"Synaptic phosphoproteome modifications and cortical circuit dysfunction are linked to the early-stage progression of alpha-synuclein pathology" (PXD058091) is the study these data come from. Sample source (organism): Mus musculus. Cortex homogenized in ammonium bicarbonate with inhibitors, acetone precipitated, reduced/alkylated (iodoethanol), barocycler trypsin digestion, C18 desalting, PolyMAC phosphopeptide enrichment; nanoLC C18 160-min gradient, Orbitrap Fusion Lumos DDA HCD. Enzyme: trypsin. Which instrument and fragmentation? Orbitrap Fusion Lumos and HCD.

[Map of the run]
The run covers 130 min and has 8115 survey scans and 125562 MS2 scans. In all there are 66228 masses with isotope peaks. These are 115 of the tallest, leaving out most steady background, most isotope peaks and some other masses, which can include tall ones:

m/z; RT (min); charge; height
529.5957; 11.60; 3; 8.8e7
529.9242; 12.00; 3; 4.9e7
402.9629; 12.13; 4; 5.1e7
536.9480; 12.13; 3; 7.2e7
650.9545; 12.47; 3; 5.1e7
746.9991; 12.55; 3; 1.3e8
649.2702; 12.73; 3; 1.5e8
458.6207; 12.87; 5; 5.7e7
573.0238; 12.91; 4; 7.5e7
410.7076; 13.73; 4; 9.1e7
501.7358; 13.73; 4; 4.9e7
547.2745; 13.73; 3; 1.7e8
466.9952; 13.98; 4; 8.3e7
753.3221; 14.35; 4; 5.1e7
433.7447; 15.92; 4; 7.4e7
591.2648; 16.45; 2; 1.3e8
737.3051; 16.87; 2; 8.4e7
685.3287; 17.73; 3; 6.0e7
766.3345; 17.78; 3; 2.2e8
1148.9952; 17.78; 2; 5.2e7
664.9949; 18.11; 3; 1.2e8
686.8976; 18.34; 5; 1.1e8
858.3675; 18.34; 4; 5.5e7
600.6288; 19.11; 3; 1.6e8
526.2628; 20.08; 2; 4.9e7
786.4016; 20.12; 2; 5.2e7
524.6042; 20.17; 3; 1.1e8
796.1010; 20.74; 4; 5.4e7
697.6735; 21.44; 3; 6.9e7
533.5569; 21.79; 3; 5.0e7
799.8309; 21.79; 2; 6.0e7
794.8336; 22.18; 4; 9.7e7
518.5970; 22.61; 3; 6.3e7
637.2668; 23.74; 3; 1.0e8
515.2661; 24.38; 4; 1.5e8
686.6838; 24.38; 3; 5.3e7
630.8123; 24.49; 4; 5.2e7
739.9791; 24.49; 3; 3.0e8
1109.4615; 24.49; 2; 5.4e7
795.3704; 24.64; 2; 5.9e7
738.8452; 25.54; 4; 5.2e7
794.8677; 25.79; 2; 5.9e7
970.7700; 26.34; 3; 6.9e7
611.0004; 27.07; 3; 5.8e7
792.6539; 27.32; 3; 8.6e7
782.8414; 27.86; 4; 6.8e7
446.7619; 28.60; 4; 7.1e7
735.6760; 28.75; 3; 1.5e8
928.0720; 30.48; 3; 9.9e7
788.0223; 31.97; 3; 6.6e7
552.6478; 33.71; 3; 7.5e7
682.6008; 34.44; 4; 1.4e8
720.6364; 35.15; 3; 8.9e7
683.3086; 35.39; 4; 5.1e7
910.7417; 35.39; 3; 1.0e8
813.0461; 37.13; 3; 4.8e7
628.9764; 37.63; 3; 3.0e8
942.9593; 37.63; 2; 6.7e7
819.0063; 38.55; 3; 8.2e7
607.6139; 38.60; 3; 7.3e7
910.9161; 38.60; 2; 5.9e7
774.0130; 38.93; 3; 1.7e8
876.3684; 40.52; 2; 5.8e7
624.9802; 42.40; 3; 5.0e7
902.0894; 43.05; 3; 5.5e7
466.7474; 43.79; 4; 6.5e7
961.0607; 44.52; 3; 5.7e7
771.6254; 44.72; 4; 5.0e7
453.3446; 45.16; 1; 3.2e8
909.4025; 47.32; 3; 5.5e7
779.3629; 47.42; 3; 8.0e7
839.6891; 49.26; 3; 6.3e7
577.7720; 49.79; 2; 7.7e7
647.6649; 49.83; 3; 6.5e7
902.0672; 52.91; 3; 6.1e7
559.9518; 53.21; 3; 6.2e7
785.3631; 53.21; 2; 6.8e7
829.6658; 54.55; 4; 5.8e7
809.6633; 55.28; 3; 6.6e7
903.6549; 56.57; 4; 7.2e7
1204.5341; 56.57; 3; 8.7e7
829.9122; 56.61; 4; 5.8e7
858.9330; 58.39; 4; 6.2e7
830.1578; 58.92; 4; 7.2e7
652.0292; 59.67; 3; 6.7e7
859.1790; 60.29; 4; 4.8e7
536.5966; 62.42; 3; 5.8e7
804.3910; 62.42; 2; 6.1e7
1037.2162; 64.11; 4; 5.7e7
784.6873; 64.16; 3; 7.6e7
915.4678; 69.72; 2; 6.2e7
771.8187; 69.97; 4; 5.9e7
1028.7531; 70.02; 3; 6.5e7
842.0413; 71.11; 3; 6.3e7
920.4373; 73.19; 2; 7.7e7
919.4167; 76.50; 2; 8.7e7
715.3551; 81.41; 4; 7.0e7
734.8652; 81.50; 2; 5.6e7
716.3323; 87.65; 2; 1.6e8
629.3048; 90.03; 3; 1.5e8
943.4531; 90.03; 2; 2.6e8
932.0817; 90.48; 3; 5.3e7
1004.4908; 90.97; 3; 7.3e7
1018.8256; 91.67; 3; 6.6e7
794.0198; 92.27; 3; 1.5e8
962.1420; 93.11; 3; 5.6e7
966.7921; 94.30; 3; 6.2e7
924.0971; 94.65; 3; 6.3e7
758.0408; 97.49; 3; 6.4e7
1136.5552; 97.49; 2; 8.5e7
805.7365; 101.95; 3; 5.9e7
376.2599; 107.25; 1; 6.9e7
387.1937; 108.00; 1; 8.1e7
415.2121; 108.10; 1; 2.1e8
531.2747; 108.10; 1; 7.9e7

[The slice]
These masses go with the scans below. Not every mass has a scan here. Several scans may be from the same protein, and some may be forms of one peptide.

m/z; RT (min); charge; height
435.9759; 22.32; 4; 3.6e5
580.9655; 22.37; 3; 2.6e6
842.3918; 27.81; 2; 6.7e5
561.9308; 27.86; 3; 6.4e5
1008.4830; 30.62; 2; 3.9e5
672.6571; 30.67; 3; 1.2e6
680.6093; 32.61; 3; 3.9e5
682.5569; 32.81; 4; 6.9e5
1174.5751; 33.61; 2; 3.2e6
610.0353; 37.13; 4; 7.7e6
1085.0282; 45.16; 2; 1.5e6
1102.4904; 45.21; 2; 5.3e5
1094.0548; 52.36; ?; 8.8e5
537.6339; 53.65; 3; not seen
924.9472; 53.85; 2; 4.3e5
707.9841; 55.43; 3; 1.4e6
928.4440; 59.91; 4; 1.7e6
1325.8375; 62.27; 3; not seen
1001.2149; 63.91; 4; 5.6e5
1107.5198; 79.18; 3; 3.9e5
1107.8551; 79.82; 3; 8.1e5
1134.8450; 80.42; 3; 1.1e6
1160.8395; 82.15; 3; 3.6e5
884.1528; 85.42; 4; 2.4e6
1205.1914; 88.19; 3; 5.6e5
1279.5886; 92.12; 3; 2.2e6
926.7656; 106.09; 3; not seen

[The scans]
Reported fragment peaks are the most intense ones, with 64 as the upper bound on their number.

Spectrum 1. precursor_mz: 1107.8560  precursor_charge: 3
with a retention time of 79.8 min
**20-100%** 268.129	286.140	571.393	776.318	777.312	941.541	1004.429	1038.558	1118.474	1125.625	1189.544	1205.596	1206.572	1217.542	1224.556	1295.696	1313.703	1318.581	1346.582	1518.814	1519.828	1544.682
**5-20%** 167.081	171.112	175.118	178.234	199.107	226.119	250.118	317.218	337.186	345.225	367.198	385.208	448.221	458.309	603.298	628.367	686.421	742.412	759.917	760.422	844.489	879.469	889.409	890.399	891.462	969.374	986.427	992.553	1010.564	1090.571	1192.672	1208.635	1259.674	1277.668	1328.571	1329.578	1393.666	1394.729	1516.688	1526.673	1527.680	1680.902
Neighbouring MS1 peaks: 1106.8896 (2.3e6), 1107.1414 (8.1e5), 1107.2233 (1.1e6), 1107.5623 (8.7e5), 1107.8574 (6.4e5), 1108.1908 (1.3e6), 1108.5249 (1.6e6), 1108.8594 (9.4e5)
Peak identities:
175.12,y1 +R
345.23,y3 +GL
458.31,y4 +L
571.39,y5 +L
686.42,y6 +D
844.49,y8 +SA
941.54,y9 +P
1125.63,y11 +PS
1313.70,y13 +ST
776.32,b7
889.41,b8 +I
1004.43,b9 +N[Deamidated]
1118.47,b11 +GG
1217.54,b12 +V
1346.58,b13 +E
1544.68,b15 +PT
1318.58,b26++
1010.56,y10-H2O
1295.70,y13-H2O
986.43,b9-H2O
1328.57,b13-H2O
1526.67,b15-H2O
1189.54,a12
1516.69,a15
171.11,int. LG
199.11,int. PT
286.14,int. IN[Deamidated]G
385.21,int. VSTP
1329.58,b13-H2O iso1
1527.68,b15-H2O iso1
Putative peptide: RDTSSNDIN[Deamidated]GGVEPTPS[Phospho]TVSTPSPSADLLGLR
Posterior probability: 90%
From: AP-2 complex subunit alpha-1 (Ap2a1, P17426)

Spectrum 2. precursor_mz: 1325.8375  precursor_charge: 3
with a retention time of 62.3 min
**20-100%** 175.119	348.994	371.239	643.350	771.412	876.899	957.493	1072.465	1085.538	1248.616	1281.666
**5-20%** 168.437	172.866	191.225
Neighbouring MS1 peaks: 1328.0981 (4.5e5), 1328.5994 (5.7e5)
Peak identities:
175.12,y1 +R
371.24,y3 +PV
643.35,y6 +GSQ
771.41,y7 +Q
957.49,y8 +W
1085.54,y10 +GA
1248.62,y11 +Y
Putative peptide: IQQFDDEEEEEEEGQGS[Phospho]AES[Phospho]DGEYGAWQGSQPVR
Posterior probability: 60%
From: Serine/threonine-protein phosphatase 6 regulatory subunit 1 (Ppp6r1, Q7TSI3), if the peptide is right

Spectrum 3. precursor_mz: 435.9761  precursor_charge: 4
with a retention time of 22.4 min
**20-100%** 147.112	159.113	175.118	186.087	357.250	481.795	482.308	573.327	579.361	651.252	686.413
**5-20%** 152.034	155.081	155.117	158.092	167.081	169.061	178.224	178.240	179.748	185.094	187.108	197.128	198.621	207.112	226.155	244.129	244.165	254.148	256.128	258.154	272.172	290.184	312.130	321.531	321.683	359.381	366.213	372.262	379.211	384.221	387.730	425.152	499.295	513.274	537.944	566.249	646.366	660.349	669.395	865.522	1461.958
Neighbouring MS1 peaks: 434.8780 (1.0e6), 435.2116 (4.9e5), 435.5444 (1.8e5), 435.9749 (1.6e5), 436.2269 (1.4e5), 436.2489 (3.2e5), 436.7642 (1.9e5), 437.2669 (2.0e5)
Peak identities:
175.12,y1 +R
272.17,y2 +P
482.31,y4 +PL
579.36,y5 +P
290.18,y5++
865.52,y8 +GTK
481.80,y9++ +P
321.53,y9+++
258.15,b2 +TR
425.15,b3 +S[Phospho]
651.25,b5 +PE
158.09,y1-NH3
256.13,int. PGT
384.22,int. PGTK
Putative peptide: TRS[Phospho]PEQPGTKPPLPR
Posterior probability: 95%
From: Capping protein inhibiting regulator of actin like (Cracdl, E9Q3M9)

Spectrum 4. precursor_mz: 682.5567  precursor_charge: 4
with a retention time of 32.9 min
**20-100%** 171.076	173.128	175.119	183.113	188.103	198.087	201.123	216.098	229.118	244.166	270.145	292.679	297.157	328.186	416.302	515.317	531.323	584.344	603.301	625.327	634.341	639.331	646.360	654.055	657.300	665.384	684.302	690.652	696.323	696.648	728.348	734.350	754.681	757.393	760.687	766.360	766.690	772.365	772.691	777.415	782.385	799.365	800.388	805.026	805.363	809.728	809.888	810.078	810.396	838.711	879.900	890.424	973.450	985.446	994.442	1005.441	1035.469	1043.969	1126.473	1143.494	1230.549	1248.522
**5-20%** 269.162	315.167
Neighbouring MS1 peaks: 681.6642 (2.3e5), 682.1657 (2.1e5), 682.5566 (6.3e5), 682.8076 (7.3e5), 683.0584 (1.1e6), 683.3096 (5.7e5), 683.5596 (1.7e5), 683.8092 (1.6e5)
Peak identities:
416.30,y3 +RLK
531.32,y4 +D
646.36,y5 +D
890.42,y7 +DE
1005.44,y8 +D
766.69,y19+++
805.03,y20+++ +D
216.10,b2 +NT
315.17,b3 +V
757.39,y6-H2O
1248.52,y11-H3PO4
994.44,y17-H3PO4++
1043.97,y18-H3PO4++
198.09,b2-H2O
297.16,b3-H2O
625.33,b6-NH3
188.10,a2
328.19,int. VDL
805.36,y20+++ iso1
Putative peptide: NTVDLVNTHHLHSSS[Phospho]DDEDDRLK
Posterior probability: 35%
Competing matches: NTVDLVNTHHLHS[Phospho]SSDDEDDRLK (prob. 30%); NTVDLVNTHHLHSS[Phospho]SDDEDDRLK (prob. 25%); NTVDLVNT[Phospho]HHLHSSSDDEDDRLK (prob. 10%)
Same sequence; the site is what is uncertain.
From: Serine/threonine-protein phosphatase 6 regulatory subunit 1 (Ppp6r1, Q7TSI3)

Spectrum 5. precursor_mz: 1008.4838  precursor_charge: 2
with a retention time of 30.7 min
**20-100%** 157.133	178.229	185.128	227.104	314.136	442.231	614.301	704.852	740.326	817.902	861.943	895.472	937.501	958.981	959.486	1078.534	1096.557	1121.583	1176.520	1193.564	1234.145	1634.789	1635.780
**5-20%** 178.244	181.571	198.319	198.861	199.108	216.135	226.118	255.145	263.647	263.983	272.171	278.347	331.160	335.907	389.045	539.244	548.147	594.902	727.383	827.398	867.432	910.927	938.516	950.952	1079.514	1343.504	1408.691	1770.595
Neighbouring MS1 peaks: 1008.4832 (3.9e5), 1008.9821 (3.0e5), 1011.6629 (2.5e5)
Peak identities:
272.17,y2 +PR
614.30,y5 +NNN
727.38,y6 +L
895.47,y8 +PA
1176.52,y11 +GGS[Phospho]
185.13,b2 +AI
255.15,y2-NH3
1078.53,y11-H3PO4
1193.56,y12-H3PO4
1408.69,y14-H3PO4
704.85,y14-H3PO4++
1634.79,y16-H3PO4
817.90,y16-H3PO4++
867.43,y17-H3PO4++
157.13,a2
959.49,p-H3PO4++
199.11,int. PE-CO
216.14,int. SK
227.10,int. PE
314.14,int. PES
331.16,int. SKN[Deamidated]
442.23,int. PESK
1635.78,y16-H3PO4 iso1
Putative peptide: AIVPESKN[Deamidated]GGS[Phospho]PALNNNPR
Posterior probability: 90%
From: Phospholipid phosphatase 3 (Plpp3, Q99JY8)

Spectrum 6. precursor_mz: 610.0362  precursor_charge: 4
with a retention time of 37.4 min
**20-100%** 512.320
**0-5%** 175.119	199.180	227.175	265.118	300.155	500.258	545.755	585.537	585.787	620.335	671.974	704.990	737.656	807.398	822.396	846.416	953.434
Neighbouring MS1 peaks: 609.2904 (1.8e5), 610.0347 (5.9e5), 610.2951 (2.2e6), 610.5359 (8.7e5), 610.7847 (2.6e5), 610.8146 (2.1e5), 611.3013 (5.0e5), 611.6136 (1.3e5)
Peak identities:
175.12,y1 +R
620.34,y6
822.40,y8 +SD
953.43,y9 +M
545.76,y10++ +H
737.66,y20+++
227.18,b2 +IL
199.18,a2
585.54,p-H3PO4++++
585.79,p-H3PO4++++ iso1
Putative peptide: ILVSSSRPQS[Phospho]PDHMSDASISSR
Posterior probability: 55%
Competing matches: ILVS[Phospho]SSRPQSPDHMSDASISSR (prob. 15%); ILVSS[Phospho]SRPQSPDHMSDASISSR (prob. 10%); ILVSSS[Phospho]RPQSPDHMSDASISSR (prob. 10%)
Same sequence; the site is what is uncertain.
From: Capping protein inhibiting regulator of actin like (Cracdl, E9Q3M9)

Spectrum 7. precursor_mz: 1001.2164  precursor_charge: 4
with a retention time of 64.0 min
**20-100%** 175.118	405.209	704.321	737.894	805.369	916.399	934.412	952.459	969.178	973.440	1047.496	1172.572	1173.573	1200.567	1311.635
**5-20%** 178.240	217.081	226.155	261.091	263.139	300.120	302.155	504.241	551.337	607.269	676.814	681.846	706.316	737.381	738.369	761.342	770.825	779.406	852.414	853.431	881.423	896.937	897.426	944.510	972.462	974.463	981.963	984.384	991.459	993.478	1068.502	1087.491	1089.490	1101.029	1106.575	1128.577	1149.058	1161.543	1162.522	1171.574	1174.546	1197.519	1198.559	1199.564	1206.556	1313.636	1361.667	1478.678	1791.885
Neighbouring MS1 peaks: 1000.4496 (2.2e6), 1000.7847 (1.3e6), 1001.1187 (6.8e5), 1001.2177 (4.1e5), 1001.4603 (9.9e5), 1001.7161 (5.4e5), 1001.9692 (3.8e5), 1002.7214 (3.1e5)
Peak identities:
175.12,y1 +R
405.21,y3 +TE
607.27,y5 +SD
704.32,y6 +P
805.37,y7 +T
934.41,y8 +E
1047.50,y9 +L
1161.54,y10 +N
1478.68,y13 +TDT
302.16,b3 +GIM
1198.56,b11
1311.64,b12 +L
916.40,y8-H2O
1791.89,b17-H3PO4
217.08,int. DT
226.16,int. PK
261.09,int. ME
300.12,int. PSD
1199.56,b11 iso1
1200.57,b11 iso2
Putative peptide: GIMEPPNRDTSLPKGDT[Phospho]PPPETITDTNLETPSDTER
Posterior probability: 80%
Competing matches: GIMEPPNRDTSLPKGDTPPPET[Phospho]ITDTNLETPSDTER (prob. 5%)
Same sequence; the site is what is uncertain.
From: Capping protein inhibiting regulator of actin like (Cracdl, E9Q3M9)

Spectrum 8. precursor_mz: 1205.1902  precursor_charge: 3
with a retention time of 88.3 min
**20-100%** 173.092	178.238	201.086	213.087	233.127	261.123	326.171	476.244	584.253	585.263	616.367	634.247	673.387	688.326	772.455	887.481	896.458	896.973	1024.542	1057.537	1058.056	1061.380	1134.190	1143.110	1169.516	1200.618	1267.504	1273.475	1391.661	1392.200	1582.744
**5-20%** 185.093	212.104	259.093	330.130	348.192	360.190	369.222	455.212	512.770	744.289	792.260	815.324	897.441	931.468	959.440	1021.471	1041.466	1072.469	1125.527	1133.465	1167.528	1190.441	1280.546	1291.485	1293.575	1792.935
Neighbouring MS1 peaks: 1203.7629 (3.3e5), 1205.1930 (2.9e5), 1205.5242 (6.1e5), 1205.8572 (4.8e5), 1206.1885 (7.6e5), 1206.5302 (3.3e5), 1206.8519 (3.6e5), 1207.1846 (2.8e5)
Peak identities:
616.37,y6
673.39,y7 +G
772.46,y8 +V
887.48,y9 +D
1024.54,y10 +H
512.77,y10++
201.09,b2 +AE
330.13,b3 +E
173.09,a2
212.10,int. GPG
Putative peptide: AEETGMS[Phospho]SEDDGLPRS[Phospho]PPEMSLLHDVGPGTTIK
Posterior probability: 30%
Competing matches: AEETGMSS[Phospho]EDDGLPRS[Phospho]PPEMSLLHDVGPGTTIK (prob. 25%); AEET[Phospho]GMSSEDDGLPRS[Phospho]PPEMSLLHDVGPGTTIK (prob. 15%); AEETGMS[Phospho]SEDDGLPRSPPEMS[Phospho]LLHDVGPGTTIK (prob. 5%)
Same sequence; the site is what is uncertain.
From: Capping protein inhibiting regulator of actin like (Cracdl, E9Q3M9), if the peptide is right

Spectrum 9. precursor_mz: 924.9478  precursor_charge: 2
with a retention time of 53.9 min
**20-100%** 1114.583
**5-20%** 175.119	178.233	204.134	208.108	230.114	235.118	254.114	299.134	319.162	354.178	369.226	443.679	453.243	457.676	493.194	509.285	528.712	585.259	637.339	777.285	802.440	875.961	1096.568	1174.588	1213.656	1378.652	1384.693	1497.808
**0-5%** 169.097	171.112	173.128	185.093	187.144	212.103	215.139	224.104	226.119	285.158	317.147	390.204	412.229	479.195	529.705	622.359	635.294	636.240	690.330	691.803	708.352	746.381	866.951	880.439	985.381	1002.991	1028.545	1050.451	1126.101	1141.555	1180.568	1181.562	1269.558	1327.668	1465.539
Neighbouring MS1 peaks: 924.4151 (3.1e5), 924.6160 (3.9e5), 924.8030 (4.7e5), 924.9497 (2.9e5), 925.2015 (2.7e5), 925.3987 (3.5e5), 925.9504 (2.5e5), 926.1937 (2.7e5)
Peak identities:
175.12,y1 +R
802.44,y8
1114.58,y11 +PNT
1213.66,y12 +V
1384.69,y14 +GN
1497.81,y15 +L
636.24,b6
1096.57,y11-H2O
254.11,b3-H3PO4
637.34,b7-H3PO4
875.96,p-H3PO4++
Putative peptide: S[Phospho]PSLGNVPNTPASTISAR
Posterior probability: 55%
Competing matches: SPS[Phospho]LGNVPNTPASTISAR (prob. 30%)
Same sequence; the site is what is uncertain.
From: Centrosomal protein of 170 kDa protein B (Cep170b, Q80U49)

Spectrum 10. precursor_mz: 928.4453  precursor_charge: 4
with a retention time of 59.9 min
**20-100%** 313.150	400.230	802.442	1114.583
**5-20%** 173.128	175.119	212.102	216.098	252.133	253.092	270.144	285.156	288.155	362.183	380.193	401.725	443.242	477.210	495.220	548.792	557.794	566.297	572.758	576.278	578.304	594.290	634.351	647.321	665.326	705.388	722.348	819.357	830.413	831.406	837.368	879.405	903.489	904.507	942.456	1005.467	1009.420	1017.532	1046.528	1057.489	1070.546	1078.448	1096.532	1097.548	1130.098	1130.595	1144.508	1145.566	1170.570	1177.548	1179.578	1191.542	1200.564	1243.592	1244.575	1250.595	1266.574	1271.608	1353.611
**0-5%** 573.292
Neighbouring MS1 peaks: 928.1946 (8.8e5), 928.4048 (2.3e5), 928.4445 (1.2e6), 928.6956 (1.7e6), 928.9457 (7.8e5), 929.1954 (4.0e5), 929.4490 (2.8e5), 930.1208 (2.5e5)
Peak identities:
175.12,y1 +R
634.35,y6
705.39,y7 +A
802.44,y8 +P
401.73,y8++
903.49,y9 +T
1017.53,y10 +N
1114.58,y11 +P
557.79,y11++
380.19,b3 +EIH
495.22,b4 +D
594.29,b5 +V
665.33,b6 +A
722.35,b7 +G
837.37,b8 +D
1009.42,b10 +GD
443.24,y9-H2O++
1097.55,y11-NH3
548.79,y11-H2O++
1130.10,y23-H3PO4++
1170.57,y23-NH3++
362.18,b3-H2O
477.21,b4-H2O
576.28,b5-H2O
647.32,b6-H2O
819.36,b8-H2O
1078.45,b11-H2O
566.30,a5
212.10,int. PN
216.10,int. NT
252.13,int. PGP
253.09,int. HD
270.14,int. TPA
285.16,int. LGN
313.15,int. PNT
1130.60,y23-H3PO4++ iso1
Putative peptide: EIHDVAGDGDSLGSPGPTRS[Phospho]PSLGNVPNTPASTISAR picked at isotope +1
Posterior probability: 55%
Competing matches: EIHDVAGDGDSLGSPGPTRSPS[Phospho]LGNVPNTPASTISAR picked at isotope +1 (prob. 15%); EIHDVAGDGDSLGSPGPT[Phospho]RSPSLGNVPNTPASTISAR picked at isotope +1 (prob. 5%); EIHDVAGDGDSLGS[Phospho]PGPTRSPSLGNVPNTPASTISAR picked at isotope +1 (prob. 5%)
Same sequence; the site is what is uncertain.
From: Centrosomal protein of 170 kDa protein B (Cep170b, Q80U49)

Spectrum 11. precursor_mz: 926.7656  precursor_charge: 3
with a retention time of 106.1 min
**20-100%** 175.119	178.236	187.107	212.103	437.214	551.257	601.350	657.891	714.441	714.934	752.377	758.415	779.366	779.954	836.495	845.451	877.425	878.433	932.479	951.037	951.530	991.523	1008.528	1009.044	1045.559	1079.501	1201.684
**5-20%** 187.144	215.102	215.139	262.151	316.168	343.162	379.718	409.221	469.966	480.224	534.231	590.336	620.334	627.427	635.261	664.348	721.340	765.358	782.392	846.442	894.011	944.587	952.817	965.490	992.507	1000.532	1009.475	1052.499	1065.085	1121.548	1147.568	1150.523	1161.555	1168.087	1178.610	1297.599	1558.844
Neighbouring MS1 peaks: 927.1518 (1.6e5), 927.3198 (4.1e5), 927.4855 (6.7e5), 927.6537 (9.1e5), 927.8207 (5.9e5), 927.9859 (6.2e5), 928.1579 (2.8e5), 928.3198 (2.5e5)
Peak identities:
175.12,y1 +R
721.34,y6
877.43,y8 +GV
1079.50,y10 +AM
1150.52,y11 +A
1297.60,y12 +F
215.10,b2 +DV
782.39,y15-NH3++
187.11,a2
Putative peptide: DVVDYSEENFAIVFAAMGVNMETAR
Posterior probability: 90%
From: V-type proton ATPase subunit B, brain isoform (Atp6v1b2, P62814)

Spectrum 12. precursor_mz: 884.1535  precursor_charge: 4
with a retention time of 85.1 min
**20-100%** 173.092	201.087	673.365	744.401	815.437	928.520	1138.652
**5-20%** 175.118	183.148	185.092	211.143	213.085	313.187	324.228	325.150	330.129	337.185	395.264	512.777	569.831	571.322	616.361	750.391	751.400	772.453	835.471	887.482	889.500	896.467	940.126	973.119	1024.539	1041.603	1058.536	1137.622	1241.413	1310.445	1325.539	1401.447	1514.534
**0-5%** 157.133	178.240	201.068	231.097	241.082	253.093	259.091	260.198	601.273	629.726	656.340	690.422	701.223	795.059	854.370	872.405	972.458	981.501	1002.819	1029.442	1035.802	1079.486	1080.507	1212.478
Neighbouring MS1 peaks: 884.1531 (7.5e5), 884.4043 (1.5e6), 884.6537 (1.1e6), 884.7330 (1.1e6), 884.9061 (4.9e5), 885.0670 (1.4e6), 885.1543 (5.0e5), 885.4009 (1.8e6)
Peak identities:
260.20,y2 +IK
616.36,y6
772.45,y8 +VG
887.48,y9 +D
1024.54,y10 +H
512.78,y10++
1137.62,y11 +L
896.47,y17++
972.46,y27+++
201.09,b2 +AE
330.13,b3 +E
173.09,a2
Putative peptide: AEETGMSSEDDGLPRS[Phospho]PPEMSLLHDVGPGTTIK
Posterior probability: 55%
Competing matches: AEETGMS[Phospho]SEDDGLPRSPPEMSLLHDVGPGTTIK (prob. 15%); AEETGMSS[Phospho]EDDGLPRSPPEMSLLHDVGPGTTIK (prob. 10%); AEET[Phospho]GMSSEDDGLPRSPPEMSLLHDVGPGTTIK (prob. 5%)
Same sequence; the site is what is uncertain.
From: Capping protein inhibiting regulator of actin like (Cracdl, E9Q3M9)

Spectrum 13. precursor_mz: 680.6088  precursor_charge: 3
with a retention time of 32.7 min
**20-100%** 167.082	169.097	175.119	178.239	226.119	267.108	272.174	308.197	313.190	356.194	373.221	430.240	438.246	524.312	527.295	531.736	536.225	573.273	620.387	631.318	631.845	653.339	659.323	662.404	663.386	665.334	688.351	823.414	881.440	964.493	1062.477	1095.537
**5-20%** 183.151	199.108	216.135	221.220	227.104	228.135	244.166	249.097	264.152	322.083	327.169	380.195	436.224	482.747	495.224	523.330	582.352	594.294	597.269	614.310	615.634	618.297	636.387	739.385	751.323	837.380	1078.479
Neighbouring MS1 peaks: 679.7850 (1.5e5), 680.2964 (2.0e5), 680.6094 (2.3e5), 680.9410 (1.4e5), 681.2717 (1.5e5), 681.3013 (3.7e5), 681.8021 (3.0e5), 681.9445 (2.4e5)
Peak identities:
175.12,y1 +R
373.22,y3 +PT
430.24,y4 +G
527.30,y5 +P
264.15,y5++
751.32,y7 +GS[Phospho]
380.20,b3 +EIH
495.22,b4 +D
594.29,b5 +V
665.33,b6 +A
837.38,b8 +GD
356.19,y3-NH3
653.34,y7-H3PO4
327.17,y7-H3PO4++
228.14,int. VAG
322.08,int. GS[Phospho]P
Putative peptide: EIHDVAGDGDS[Phospho]LGS[Phospho]PGPTR
Posterior probability: 99%
From: Centrosomal protein of 170 kDa protein B (Cep170b, Q80U49)

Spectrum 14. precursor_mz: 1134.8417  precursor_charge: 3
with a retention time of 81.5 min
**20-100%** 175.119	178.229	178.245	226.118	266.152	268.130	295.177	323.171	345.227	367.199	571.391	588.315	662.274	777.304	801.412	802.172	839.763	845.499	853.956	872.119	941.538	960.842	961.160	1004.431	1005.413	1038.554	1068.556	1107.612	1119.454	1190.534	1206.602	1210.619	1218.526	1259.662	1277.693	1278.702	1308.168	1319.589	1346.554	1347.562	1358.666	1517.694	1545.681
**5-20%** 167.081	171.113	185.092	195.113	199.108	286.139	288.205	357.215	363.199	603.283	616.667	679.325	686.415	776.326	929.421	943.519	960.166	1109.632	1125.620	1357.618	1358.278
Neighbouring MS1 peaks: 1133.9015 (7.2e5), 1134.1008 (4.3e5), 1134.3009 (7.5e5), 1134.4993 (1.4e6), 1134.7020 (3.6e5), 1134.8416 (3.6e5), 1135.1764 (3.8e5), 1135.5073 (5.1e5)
Peak identities:
175.12,y1 +R
288.21,y2 +L
345.23,y3 +G
571.39,y5 +LL
686.42,y6 +D
941.54,y9 +PSA
1125.62,y11 +PS
929.42,y17++
662.27,b6
777.30,b7 +D
1004.43,b9 +IN
1107.61,y11-H2O
1190.53,y23-H2O++
268.13,int. GVE-H2O
286.14,int. GVE
Putative peptide: RDTSSN[Deamidated]DINGGVEPTPS[Phospho]TVS[Phospho]TPSPSADLLGLR picked at isotope +1
Posterior probability: 85%
Competing matches: RDTSSNDIN[Deamidated]GGVEPTPS[Phospho]TVS[Phospho]TPSPSADLLGLR picked at isotope +1 (prob. 5%)
From: AP-2 complex subunit alpha-1 (Ap2a1, P17426)

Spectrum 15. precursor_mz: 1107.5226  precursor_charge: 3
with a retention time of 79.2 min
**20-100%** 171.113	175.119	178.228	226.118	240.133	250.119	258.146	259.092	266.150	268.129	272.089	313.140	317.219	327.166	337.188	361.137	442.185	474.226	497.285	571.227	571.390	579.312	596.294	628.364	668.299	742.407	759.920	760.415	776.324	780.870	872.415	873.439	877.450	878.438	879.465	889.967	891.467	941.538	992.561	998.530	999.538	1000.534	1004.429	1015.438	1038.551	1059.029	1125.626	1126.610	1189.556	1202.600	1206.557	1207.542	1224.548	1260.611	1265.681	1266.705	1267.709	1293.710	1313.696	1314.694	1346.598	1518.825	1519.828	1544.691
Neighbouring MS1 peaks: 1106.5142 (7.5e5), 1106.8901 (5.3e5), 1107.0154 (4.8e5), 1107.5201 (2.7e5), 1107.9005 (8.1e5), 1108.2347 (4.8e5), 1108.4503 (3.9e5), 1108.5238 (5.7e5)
Peak identities:
175.12,y1 +R
571.39,y5
941.54,y9
1125.63,y11 +PS
1313.70,y13 +ST
776.32,b7
1004.43,b19++
1314.69,y13 iso1
Putative peptide: RDTSSNDINGGVEPT[Phospho]PSTVSTPSPSADLLGLR
Posterior probability: 30%
Competing matches: RDTSSNDINGGVEPTPS[Phospho]TVSTPSPSADLLGLR (prob. 10%); RDTSSNDINGGVEPTPST[Phospho]VSTPSPSADLLGLR (prob. 5%)
Same sequence; the site is what is uncertain.
From: AP-2 complex subunit alpha-1 (Ap2a1, P17426), if the peptide is right

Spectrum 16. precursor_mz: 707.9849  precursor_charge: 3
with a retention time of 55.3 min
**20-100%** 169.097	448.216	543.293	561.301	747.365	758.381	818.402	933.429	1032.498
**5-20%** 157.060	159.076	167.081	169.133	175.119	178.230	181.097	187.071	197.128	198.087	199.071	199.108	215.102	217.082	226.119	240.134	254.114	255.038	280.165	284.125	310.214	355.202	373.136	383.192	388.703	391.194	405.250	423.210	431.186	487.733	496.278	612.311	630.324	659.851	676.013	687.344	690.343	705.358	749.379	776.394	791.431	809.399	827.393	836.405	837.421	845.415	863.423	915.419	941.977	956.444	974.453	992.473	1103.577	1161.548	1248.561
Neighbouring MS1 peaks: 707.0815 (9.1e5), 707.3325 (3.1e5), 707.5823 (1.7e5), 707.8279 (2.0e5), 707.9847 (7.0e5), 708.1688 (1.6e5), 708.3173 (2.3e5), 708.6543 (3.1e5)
Peak identities:
175.12,y1 +R
391.19,y3 +SE
448.22,y4 +G
561.30,y5 +L
690.34,y6 +E
747.37,y7 +G
818.40,y8 +A
933.43,y9 +D
1032.50,y10 +V
1161.55,y11 +E
255.04,b2 +SS[Phospho]
431.19,y4-NH3
543.29,y5-H2O
915.42,y9-H2O
157.06,b2-H3PO4
254.11,b3-H3PO4
705.36,b8-H3PO4
776.39,b9-H3PO4
863.42,b10-H3PO4
992.47,b11-H3PO4
159.08,int. AS
187.07,int. DA
199.07,int. SE-H2O
215.10,int. VD
217.08,int. SE
373.14,int. DAGE
405.25,int. PPPL
Putative peptide: SS[Phospho]PPPLSGASEVDAGELGSER
Posterior probability: 75%
Competing matches: S[Phospho]SPPPLSGASEVDAGELGSER (prob. 15%); SSPPPLS[Phospho]GASEVDAGELGSER (prob. 10%)
Same sequence; the site is what is uncertain.
From: Protein C-mannosyl-transferase DPY19L1 (Dpy19l1, A6X919)

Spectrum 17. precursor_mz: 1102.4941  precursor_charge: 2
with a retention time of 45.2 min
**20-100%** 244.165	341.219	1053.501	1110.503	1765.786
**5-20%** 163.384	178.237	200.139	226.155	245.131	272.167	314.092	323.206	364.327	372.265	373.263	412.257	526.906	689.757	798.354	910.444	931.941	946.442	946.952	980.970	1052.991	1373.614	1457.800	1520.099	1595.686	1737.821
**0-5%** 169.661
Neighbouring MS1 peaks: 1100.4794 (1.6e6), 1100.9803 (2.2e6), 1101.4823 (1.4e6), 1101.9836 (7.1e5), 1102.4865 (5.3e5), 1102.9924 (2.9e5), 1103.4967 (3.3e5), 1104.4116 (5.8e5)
Peak identities:
244.17,y2 +PK
341.22,y3 +P
412.26,y4 +A
245.13,b2 +IM
910.44,b8
226.16,y2-H2O
323.21,y3-H2O
1110.50,b10-H3PO4
1595.69,b15-H3PO4
798.35,b15-H3PO4++
1765.79,b17-H3PO4
1053.50,p-H3PO4++
Putative peptide: IMAPPERDMS[Phospho]PSEGDVAPPK
Posterior probability: 80%
Competing matches: IMAPPERDMSPS[Phospho]EGDVAPPK (prob. 10%)
Same sequence; the site is what is uncertain.
From: Capping protein inhibiting regulator of actin like (Cracdl, E9Q3M9)

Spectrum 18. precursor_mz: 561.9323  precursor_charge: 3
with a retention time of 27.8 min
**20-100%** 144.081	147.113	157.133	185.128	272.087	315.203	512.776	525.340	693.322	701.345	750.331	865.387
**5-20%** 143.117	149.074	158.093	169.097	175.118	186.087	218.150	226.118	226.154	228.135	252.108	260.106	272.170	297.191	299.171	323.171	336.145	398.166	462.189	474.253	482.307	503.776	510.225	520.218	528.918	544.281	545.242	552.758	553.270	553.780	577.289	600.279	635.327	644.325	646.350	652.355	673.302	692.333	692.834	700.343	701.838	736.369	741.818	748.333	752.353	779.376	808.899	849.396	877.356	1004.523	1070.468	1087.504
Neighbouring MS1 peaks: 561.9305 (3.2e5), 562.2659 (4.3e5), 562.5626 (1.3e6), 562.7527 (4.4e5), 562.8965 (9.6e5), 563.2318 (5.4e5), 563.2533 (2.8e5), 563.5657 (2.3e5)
Peak identities:
147.11,y1 +K
218.15,y2 +A
315.20,y3 +P
525.34,y5 +PL
692.33,y6 +S[Phospho]
779.38,y7 +S
1004.52,y9 +PK
750.33,y13++
185.13,b2 +AL
299.17,b3 +N
297.19,y3-H2O
544.28,y10-H3PO4++
644.33,y12-H3PO4++
701.35,y13-H3PO4++
741.82,y13-NH3++
157.13,a2
158.09,int. NA-CO
169.10,int. PA
186.09,int. NA
226.15,int. PK
228.14,int. LN
Putative peptide: ALNAET[Phospho]PKSS[Phospho]PLPAK
Posterior probability: 90%
Competing matches: ALNAET[Phospho]PKS[Phospho]SPLPAK (prob. 10%)
Same sequence; the site is what is uncertain.
From: 7SK snRNA methylphosphate capping enzyme (Mepce, Q8K3A9)

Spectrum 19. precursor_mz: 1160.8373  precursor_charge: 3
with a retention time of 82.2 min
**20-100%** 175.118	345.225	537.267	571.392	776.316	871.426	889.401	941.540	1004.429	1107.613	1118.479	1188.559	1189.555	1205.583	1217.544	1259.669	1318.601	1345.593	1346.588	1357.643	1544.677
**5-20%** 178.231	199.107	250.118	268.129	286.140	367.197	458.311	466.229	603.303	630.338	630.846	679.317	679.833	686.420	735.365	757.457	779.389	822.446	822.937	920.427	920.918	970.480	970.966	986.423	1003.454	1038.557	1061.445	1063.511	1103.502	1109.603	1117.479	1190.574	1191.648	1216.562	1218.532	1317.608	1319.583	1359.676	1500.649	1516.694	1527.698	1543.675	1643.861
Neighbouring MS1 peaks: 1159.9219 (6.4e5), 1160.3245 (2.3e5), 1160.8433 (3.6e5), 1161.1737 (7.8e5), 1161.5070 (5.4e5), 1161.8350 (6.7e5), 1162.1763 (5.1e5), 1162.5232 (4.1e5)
Peak identities:
175.12,y1 +R
345.23,y3 +GL
458.31,y4 +L
571.39,y5 +L
686.42,y6 +D
757.46,y7 +A
941.54,y9 +PS
1205.58,y11 +PS[Phospho]
603.30,y11++
776.32,b7
889.40,b8 +I
1003.45,b9 +N
1117.48,b11 +GG
1216.56,b12 +V
1345.59,b13 +E
1543.68,b15 +PT
1107.61,y11-H3PO4
1188.56,y11-NH3
920.43,y17-H3PO4++
986.42,b9-NH3
1317.61,a13
199.11,int. PT
268.13,int. GVE-H2O
286.14,int. GVE
1189.56,y11-NH3 iso1
1346.59,b13 iso1
Putative peptide: RDTSSNDINGGVEPTPSTVS[Phospho]T[Phospho]PS[Phospho]PSADLLGLR
Posterior probability: 25%
Competing matches: RDTSSNDINGGVEPTPS[Phospho]TVST[Phospho]PS[Phospho]PSADLLGLR (prob. 15%); RDTSSNDINGGVEPTPST[Phospho]VST[Phospho]PS[Phospho]PSADLLGLR (prob. 15%); RDTSSNDINGGVEPT[Phospho]PSTVST[Phospho]PS[Phospho]PSADLLGLR (prob. 10%)
Same sequence; the site is what is uncertain.
From: AP-2 complex subunit alpha-1 (Ap2a1, P17426), if the peptide is right

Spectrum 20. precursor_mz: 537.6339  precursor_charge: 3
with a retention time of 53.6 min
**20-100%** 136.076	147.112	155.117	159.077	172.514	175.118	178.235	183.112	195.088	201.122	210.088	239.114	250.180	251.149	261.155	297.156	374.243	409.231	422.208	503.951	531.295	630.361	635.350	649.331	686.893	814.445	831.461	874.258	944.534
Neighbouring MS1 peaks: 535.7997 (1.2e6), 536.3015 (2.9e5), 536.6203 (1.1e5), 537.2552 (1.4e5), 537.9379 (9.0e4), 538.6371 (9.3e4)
Peak identities:
175.12,y1 +R
831.46,y7
944.53,y8 +I
630.36,y11++ +DTV
686.89,y12++ +I
503.95,y13+++ +H
239.11,b2 +TH
814.45,y7-NH3
649.33,b6-H2O
531.30,b10-NH3++
Putative peptide: THIDTVINALKTER
Posterior probability: 90%
From: AP-2 complex subunit alpha-1 (Ap2a1, P17426)

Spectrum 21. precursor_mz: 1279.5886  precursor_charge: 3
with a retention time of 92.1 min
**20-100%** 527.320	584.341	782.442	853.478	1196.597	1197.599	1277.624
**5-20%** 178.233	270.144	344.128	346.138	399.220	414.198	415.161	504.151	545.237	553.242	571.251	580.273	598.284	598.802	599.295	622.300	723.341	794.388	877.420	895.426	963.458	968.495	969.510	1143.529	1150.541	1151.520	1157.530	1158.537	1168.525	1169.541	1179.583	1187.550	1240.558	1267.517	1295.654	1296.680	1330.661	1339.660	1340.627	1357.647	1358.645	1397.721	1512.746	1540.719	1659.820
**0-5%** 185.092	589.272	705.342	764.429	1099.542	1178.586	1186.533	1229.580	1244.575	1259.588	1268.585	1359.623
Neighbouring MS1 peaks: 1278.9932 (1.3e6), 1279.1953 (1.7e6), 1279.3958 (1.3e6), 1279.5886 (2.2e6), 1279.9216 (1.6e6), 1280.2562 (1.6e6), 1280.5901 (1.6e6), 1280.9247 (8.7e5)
Peak identities:
527.32,y5
584.34,y6 +G
782.44,y8 +PT
853.48,y9 +A
968.50,y10 +D
1099.54,y11 +M
1196.60,y12 +P
598.80,y12++
1295.65,y13 +V
764.43,y8-H2O
1178.59,y12-H2O
1179.58,y12-NH3
1186.53,b12-H3PO4
270.14,int. APT
344.13,int. PMD
414.20,int. PSTQ
415.16,int. PMDA
622.30,int. PPGPSW
1197.60,y12 iso1
Putative peptide: TSPSSFPS[Phospho]PSTQPPGPSWTATFDTVPMDAPTGPPVSK
Posterior probability: 20%
Competing matches: TS[Phospho]PSSFPSPSTQPPGPSWTATFDTVPMDAPTGPPVSK (prob. 15%); TSPSSFPSPSTQPPGPSWTAT[Phospho]FDTVPMDAPTGPPVSK (prob. 10%); TSPSSFPSPSTQPPGPS[Phospho]WTATFDTVPMDAPTGPPVSK (prob. 10%)
Same sequence; the site is what is uncertain.
From: Serine/threonine-protein phosphatase 6 regulatory subunit 1 (Ppp6r1, Q7TSI3), if the peptide is right

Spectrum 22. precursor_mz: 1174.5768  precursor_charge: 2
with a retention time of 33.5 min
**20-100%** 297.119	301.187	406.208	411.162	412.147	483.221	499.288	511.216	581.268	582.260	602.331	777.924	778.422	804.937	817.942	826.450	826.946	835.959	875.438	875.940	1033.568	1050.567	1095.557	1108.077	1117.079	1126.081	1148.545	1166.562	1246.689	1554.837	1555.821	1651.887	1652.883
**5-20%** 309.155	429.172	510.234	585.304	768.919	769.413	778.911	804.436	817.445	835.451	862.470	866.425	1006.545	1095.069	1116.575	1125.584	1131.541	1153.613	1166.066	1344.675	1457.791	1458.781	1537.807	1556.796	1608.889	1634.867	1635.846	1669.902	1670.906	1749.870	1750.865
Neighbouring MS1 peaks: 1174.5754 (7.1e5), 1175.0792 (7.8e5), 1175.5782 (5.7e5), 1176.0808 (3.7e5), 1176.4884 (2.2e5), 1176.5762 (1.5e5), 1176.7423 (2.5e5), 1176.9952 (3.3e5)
Peak identities:
301.19,y3 +GPK
499.29,y5 +PT
1148.55,y10
1344.68,y12 +PV
1749.87,y16
875.44,y16++
429.17,b4
1050.57,y10-H3PO4
1246.69,y12-H3PO4
1457.79,y14-H3PO4
1554.84,y15-H3PO4
777.92,y15-H3PO4++
1651.89,y16-H3PO4
826.45,y16-H3PO4++
866.43,y16-H2O++
297.12,b3-NH3
411.16,b4-H2O
412.15,b4-NH3
510.23,b5-H2O
511.22,b5-NH3
581.27,b6-H2O
1125.58,p-H3PO4++
1166.07,p-NH3++
309.16,int. PPN
406.21,int. PPPN
602.33,int. PPPNPV
778.42,y15-H3PO4++ iso1
826.95,y16-H3PO4++ iso1
875.94,y16++ iso1
1126.08,p-H3PO4++ iso1
1166.56,p-NH3++ iso1
1652.88,y16-H3PO4 iso1
1750.87,y16 iso1
Putative peptide: QGQDVAPPPNPVPQRTS[Phospho]PTGPK
Posterior probability: 75%
Competing matches: QGQDVAPPPNPVPQRT[Phospho]SPTGPK (prob. 10%)
Same sequence; the site is what is uncertain.
From: Microtubule-associated protein RP/EB family member 3 (Mapre3, D3Z6G3)

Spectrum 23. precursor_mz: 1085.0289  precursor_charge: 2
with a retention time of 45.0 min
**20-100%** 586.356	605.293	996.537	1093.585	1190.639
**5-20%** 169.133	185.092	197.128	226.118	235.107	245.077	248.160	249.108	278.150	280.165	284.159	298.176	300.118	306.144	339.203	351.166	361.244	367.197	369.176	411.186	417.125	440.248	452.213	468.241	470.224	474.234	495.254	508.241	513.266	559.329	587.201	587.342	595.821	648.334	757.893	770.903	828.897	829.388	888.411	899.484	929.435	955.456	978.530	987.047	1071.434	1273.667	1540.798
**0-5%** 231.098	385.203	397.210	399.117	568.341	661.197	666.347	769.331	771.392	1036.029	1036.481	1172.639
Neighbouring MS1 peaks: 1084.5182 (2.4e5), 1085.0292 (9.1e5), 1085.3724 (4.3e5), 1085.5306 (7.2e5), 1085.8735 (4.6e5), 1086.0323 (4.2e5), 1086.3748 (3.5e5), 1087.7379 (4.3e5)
Peak identities:
248.16,y2 +TK
361.24,y3 +L
586.36,y5 +PQ
899.48,y8 +PTD
996.54,y9 +P
1093.59,y10 +P
1190.64,y11 +P
595.82,y11++
828.90,y15++
513.27,b6
568.34,y5-H2O
978.53,y9-H2O
1172.64,y11-H2O
1273.67,y12-H3PO4
495.25,b6-H2O
1036.03,p-H3PO4++
169.13,int. PV-CO
185.09,int. SP
197.13,int. PV
226.12,int. PQ
280.17,int. PVT-H2O
284.16,int. SPV
298.18,int. PVT
339.20,int. PQL
411.19,int. PPTD
440.25,int. PQLT
508.24,int. PPPTD
605.29,int. PPPPTD
Putative peptide: GASPVTPSTT[Phospho]PPPPTDPQLTK
Posterior probability: 55%
Competing matches: GASPVTPS[Phospho]TTPPPPTDPQLTK (prob. 20%); GASPVTPST[Phospho]TPPPPTDPQLTK (prob. 10%)
Same sequence; the site is what is uncertain.
From: Centrosomal protein of 170 kDa protein B (Cep170b, Q80U49)

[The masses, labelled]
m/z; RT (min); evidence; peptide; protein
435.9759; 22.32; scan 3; TRS[Phospho]PEQPGTKPPLPR; Cracdl
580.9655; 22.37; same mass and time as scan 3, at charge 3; TRS[Phospho]PEQPGTKPPLPR; Cracdl
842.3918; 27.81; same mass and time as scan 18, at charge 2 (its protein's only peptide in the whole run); ALNAET[Phospho]PKSS[Phospho]PLPAK (site uncertain); Mepce (rests on one peptide)
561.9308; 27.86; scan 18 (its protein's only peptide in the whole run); ALNAET[Phospho]PKSS[Phospho]PLPAK (site uncertain); Mepce (rests on one peptide)
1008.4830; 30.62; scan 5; AIVPESKN[Deamidated]GGS[Phospho]PALNNNPR; Plpp3
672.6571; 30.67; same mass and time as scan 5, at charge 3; AIVPESKN[Deamidated]GGS[Phospho]PALNNNPR; Plpp3
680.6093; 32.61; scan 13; EIHDVAGDGDS[Phospho]LGS[Phospho]PGPTR; Cep170b
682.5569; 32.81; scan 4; NTVDLVNTHHLHSSS[Phospho]DDEDDRLK (site uncertain); Ppp6r1
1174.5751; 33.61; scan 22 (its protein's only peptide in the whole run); QGQDVAPPPNPVPQRTS[Phospho]PTGPK (site uncertain); Mapre3 (rests on one peptide)
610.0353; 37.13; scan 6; ILVSSSRPQS[Phospho]PDHMSDASISSR (site uncertain); Cracdl
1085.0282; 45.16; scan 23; GASPVTPSTT[Phospho]PPPPTDPQLTK (site uncertain); Cep170b
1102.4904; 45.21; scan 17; IMAPPERDMS[Phospho]PSEGDVAPPK (site uncertain); Cracdl
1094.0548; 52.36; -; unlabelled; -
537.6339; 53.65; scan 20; THIDTVINALKTER; Ap2a1
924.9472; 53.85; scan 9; S[Phospho]PSLGNVPNTPASTISAR (site uncertain); Cep170b
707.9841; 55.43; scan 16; SS[Phospho]PPPLSGASEVDAGELGSER (site uncertain); Dpy19l1
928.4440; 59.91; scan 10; EIHDVAGDGDSLGSPGPTRS[Phospho]PSLGNVPNTPASTISAR picked at isotope +1 (site uncertain); Cep170b
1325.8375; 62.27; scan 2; IQQFDDEEEEEEEGQGS[Phospho]AES[Phospho]DGEYGAWQGSQPVR (uncertain); Ppp6r1, if the peptide is right
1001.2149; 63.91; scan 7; GIMEPPNRDTSLPKGDT[Phospho]PPPETITDTNLETPSDTER (site uncertain); Cracdl
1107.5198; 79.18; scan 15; RDTSSNDINGGVEPT[Phospho]PSTVSTPSPSADLLGLR (only a guess); Ap2a1, if the peptide is right
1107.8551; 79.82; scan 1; RDTSSNDIN[Deamidated]GGVEPTPS[Phospho]TVSTPSPSADLLGLR; Ap2a1
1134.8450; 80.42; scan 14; RDTSSN[Deamidated]DINGGVEPTPS[Phospho]TVS[Phospho]TPSPSADLLGLR picked at isotope +1; Ap2a1
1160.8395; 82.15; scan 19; RDTSSNDINGGVEPTPSTVS[Phospho]T[Phospho]PS[Phospho]PSADLLGLR (only a guess); Ap2a1, if the peptide is right
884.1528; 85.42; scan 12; AEETGMSSEDDGLPRS[Phospho]PPEMSLLHDVGPGTTIK (site uncertain); Cracdl
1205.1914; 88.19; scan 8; AEETGMS[Phospho]SEDDGLPRS[Phospho]PPEMSLLHDVGPGTTIK (only a guess); Cracdl, if the peptide is right
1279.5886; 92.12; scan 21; TSPSSFPS[Phospho]PSTQPPGPSWTATFDTVPMDAPTGPPVSK (only a guess); Ppp6r1, if the peptide is right
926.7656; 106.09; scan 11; DVVDYSEENFAIVFAAMGVNMETAR; Atp6v1b2

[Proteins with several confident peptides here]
- Scans 1, 14 and 20: 2 peptides of AP-2 complex subunit alpha-1 (Ap2a1, P17426). These scans cover residues 368-381 and 633-664 of its 977 residues. Scans 15 and 19 may belong here too.
- Scans 3, 6, 7, 12 and 17: 5 peptides of Capping protein inhibiting regulator of actin like (Cracdl, E9Q3M9). These scans cover residues 147-201, 561-580, 644-679 and 959-973 of its 1175 residues. Scan 8 may belong here too.
- Scans 9, 10, 13 and 23: 4 peptides of Centrosomal protein of 170 kDa protein B (Cep170b, Q80U49). These scans cover residues 532-552 and 1328-1364 of its 1574 residues.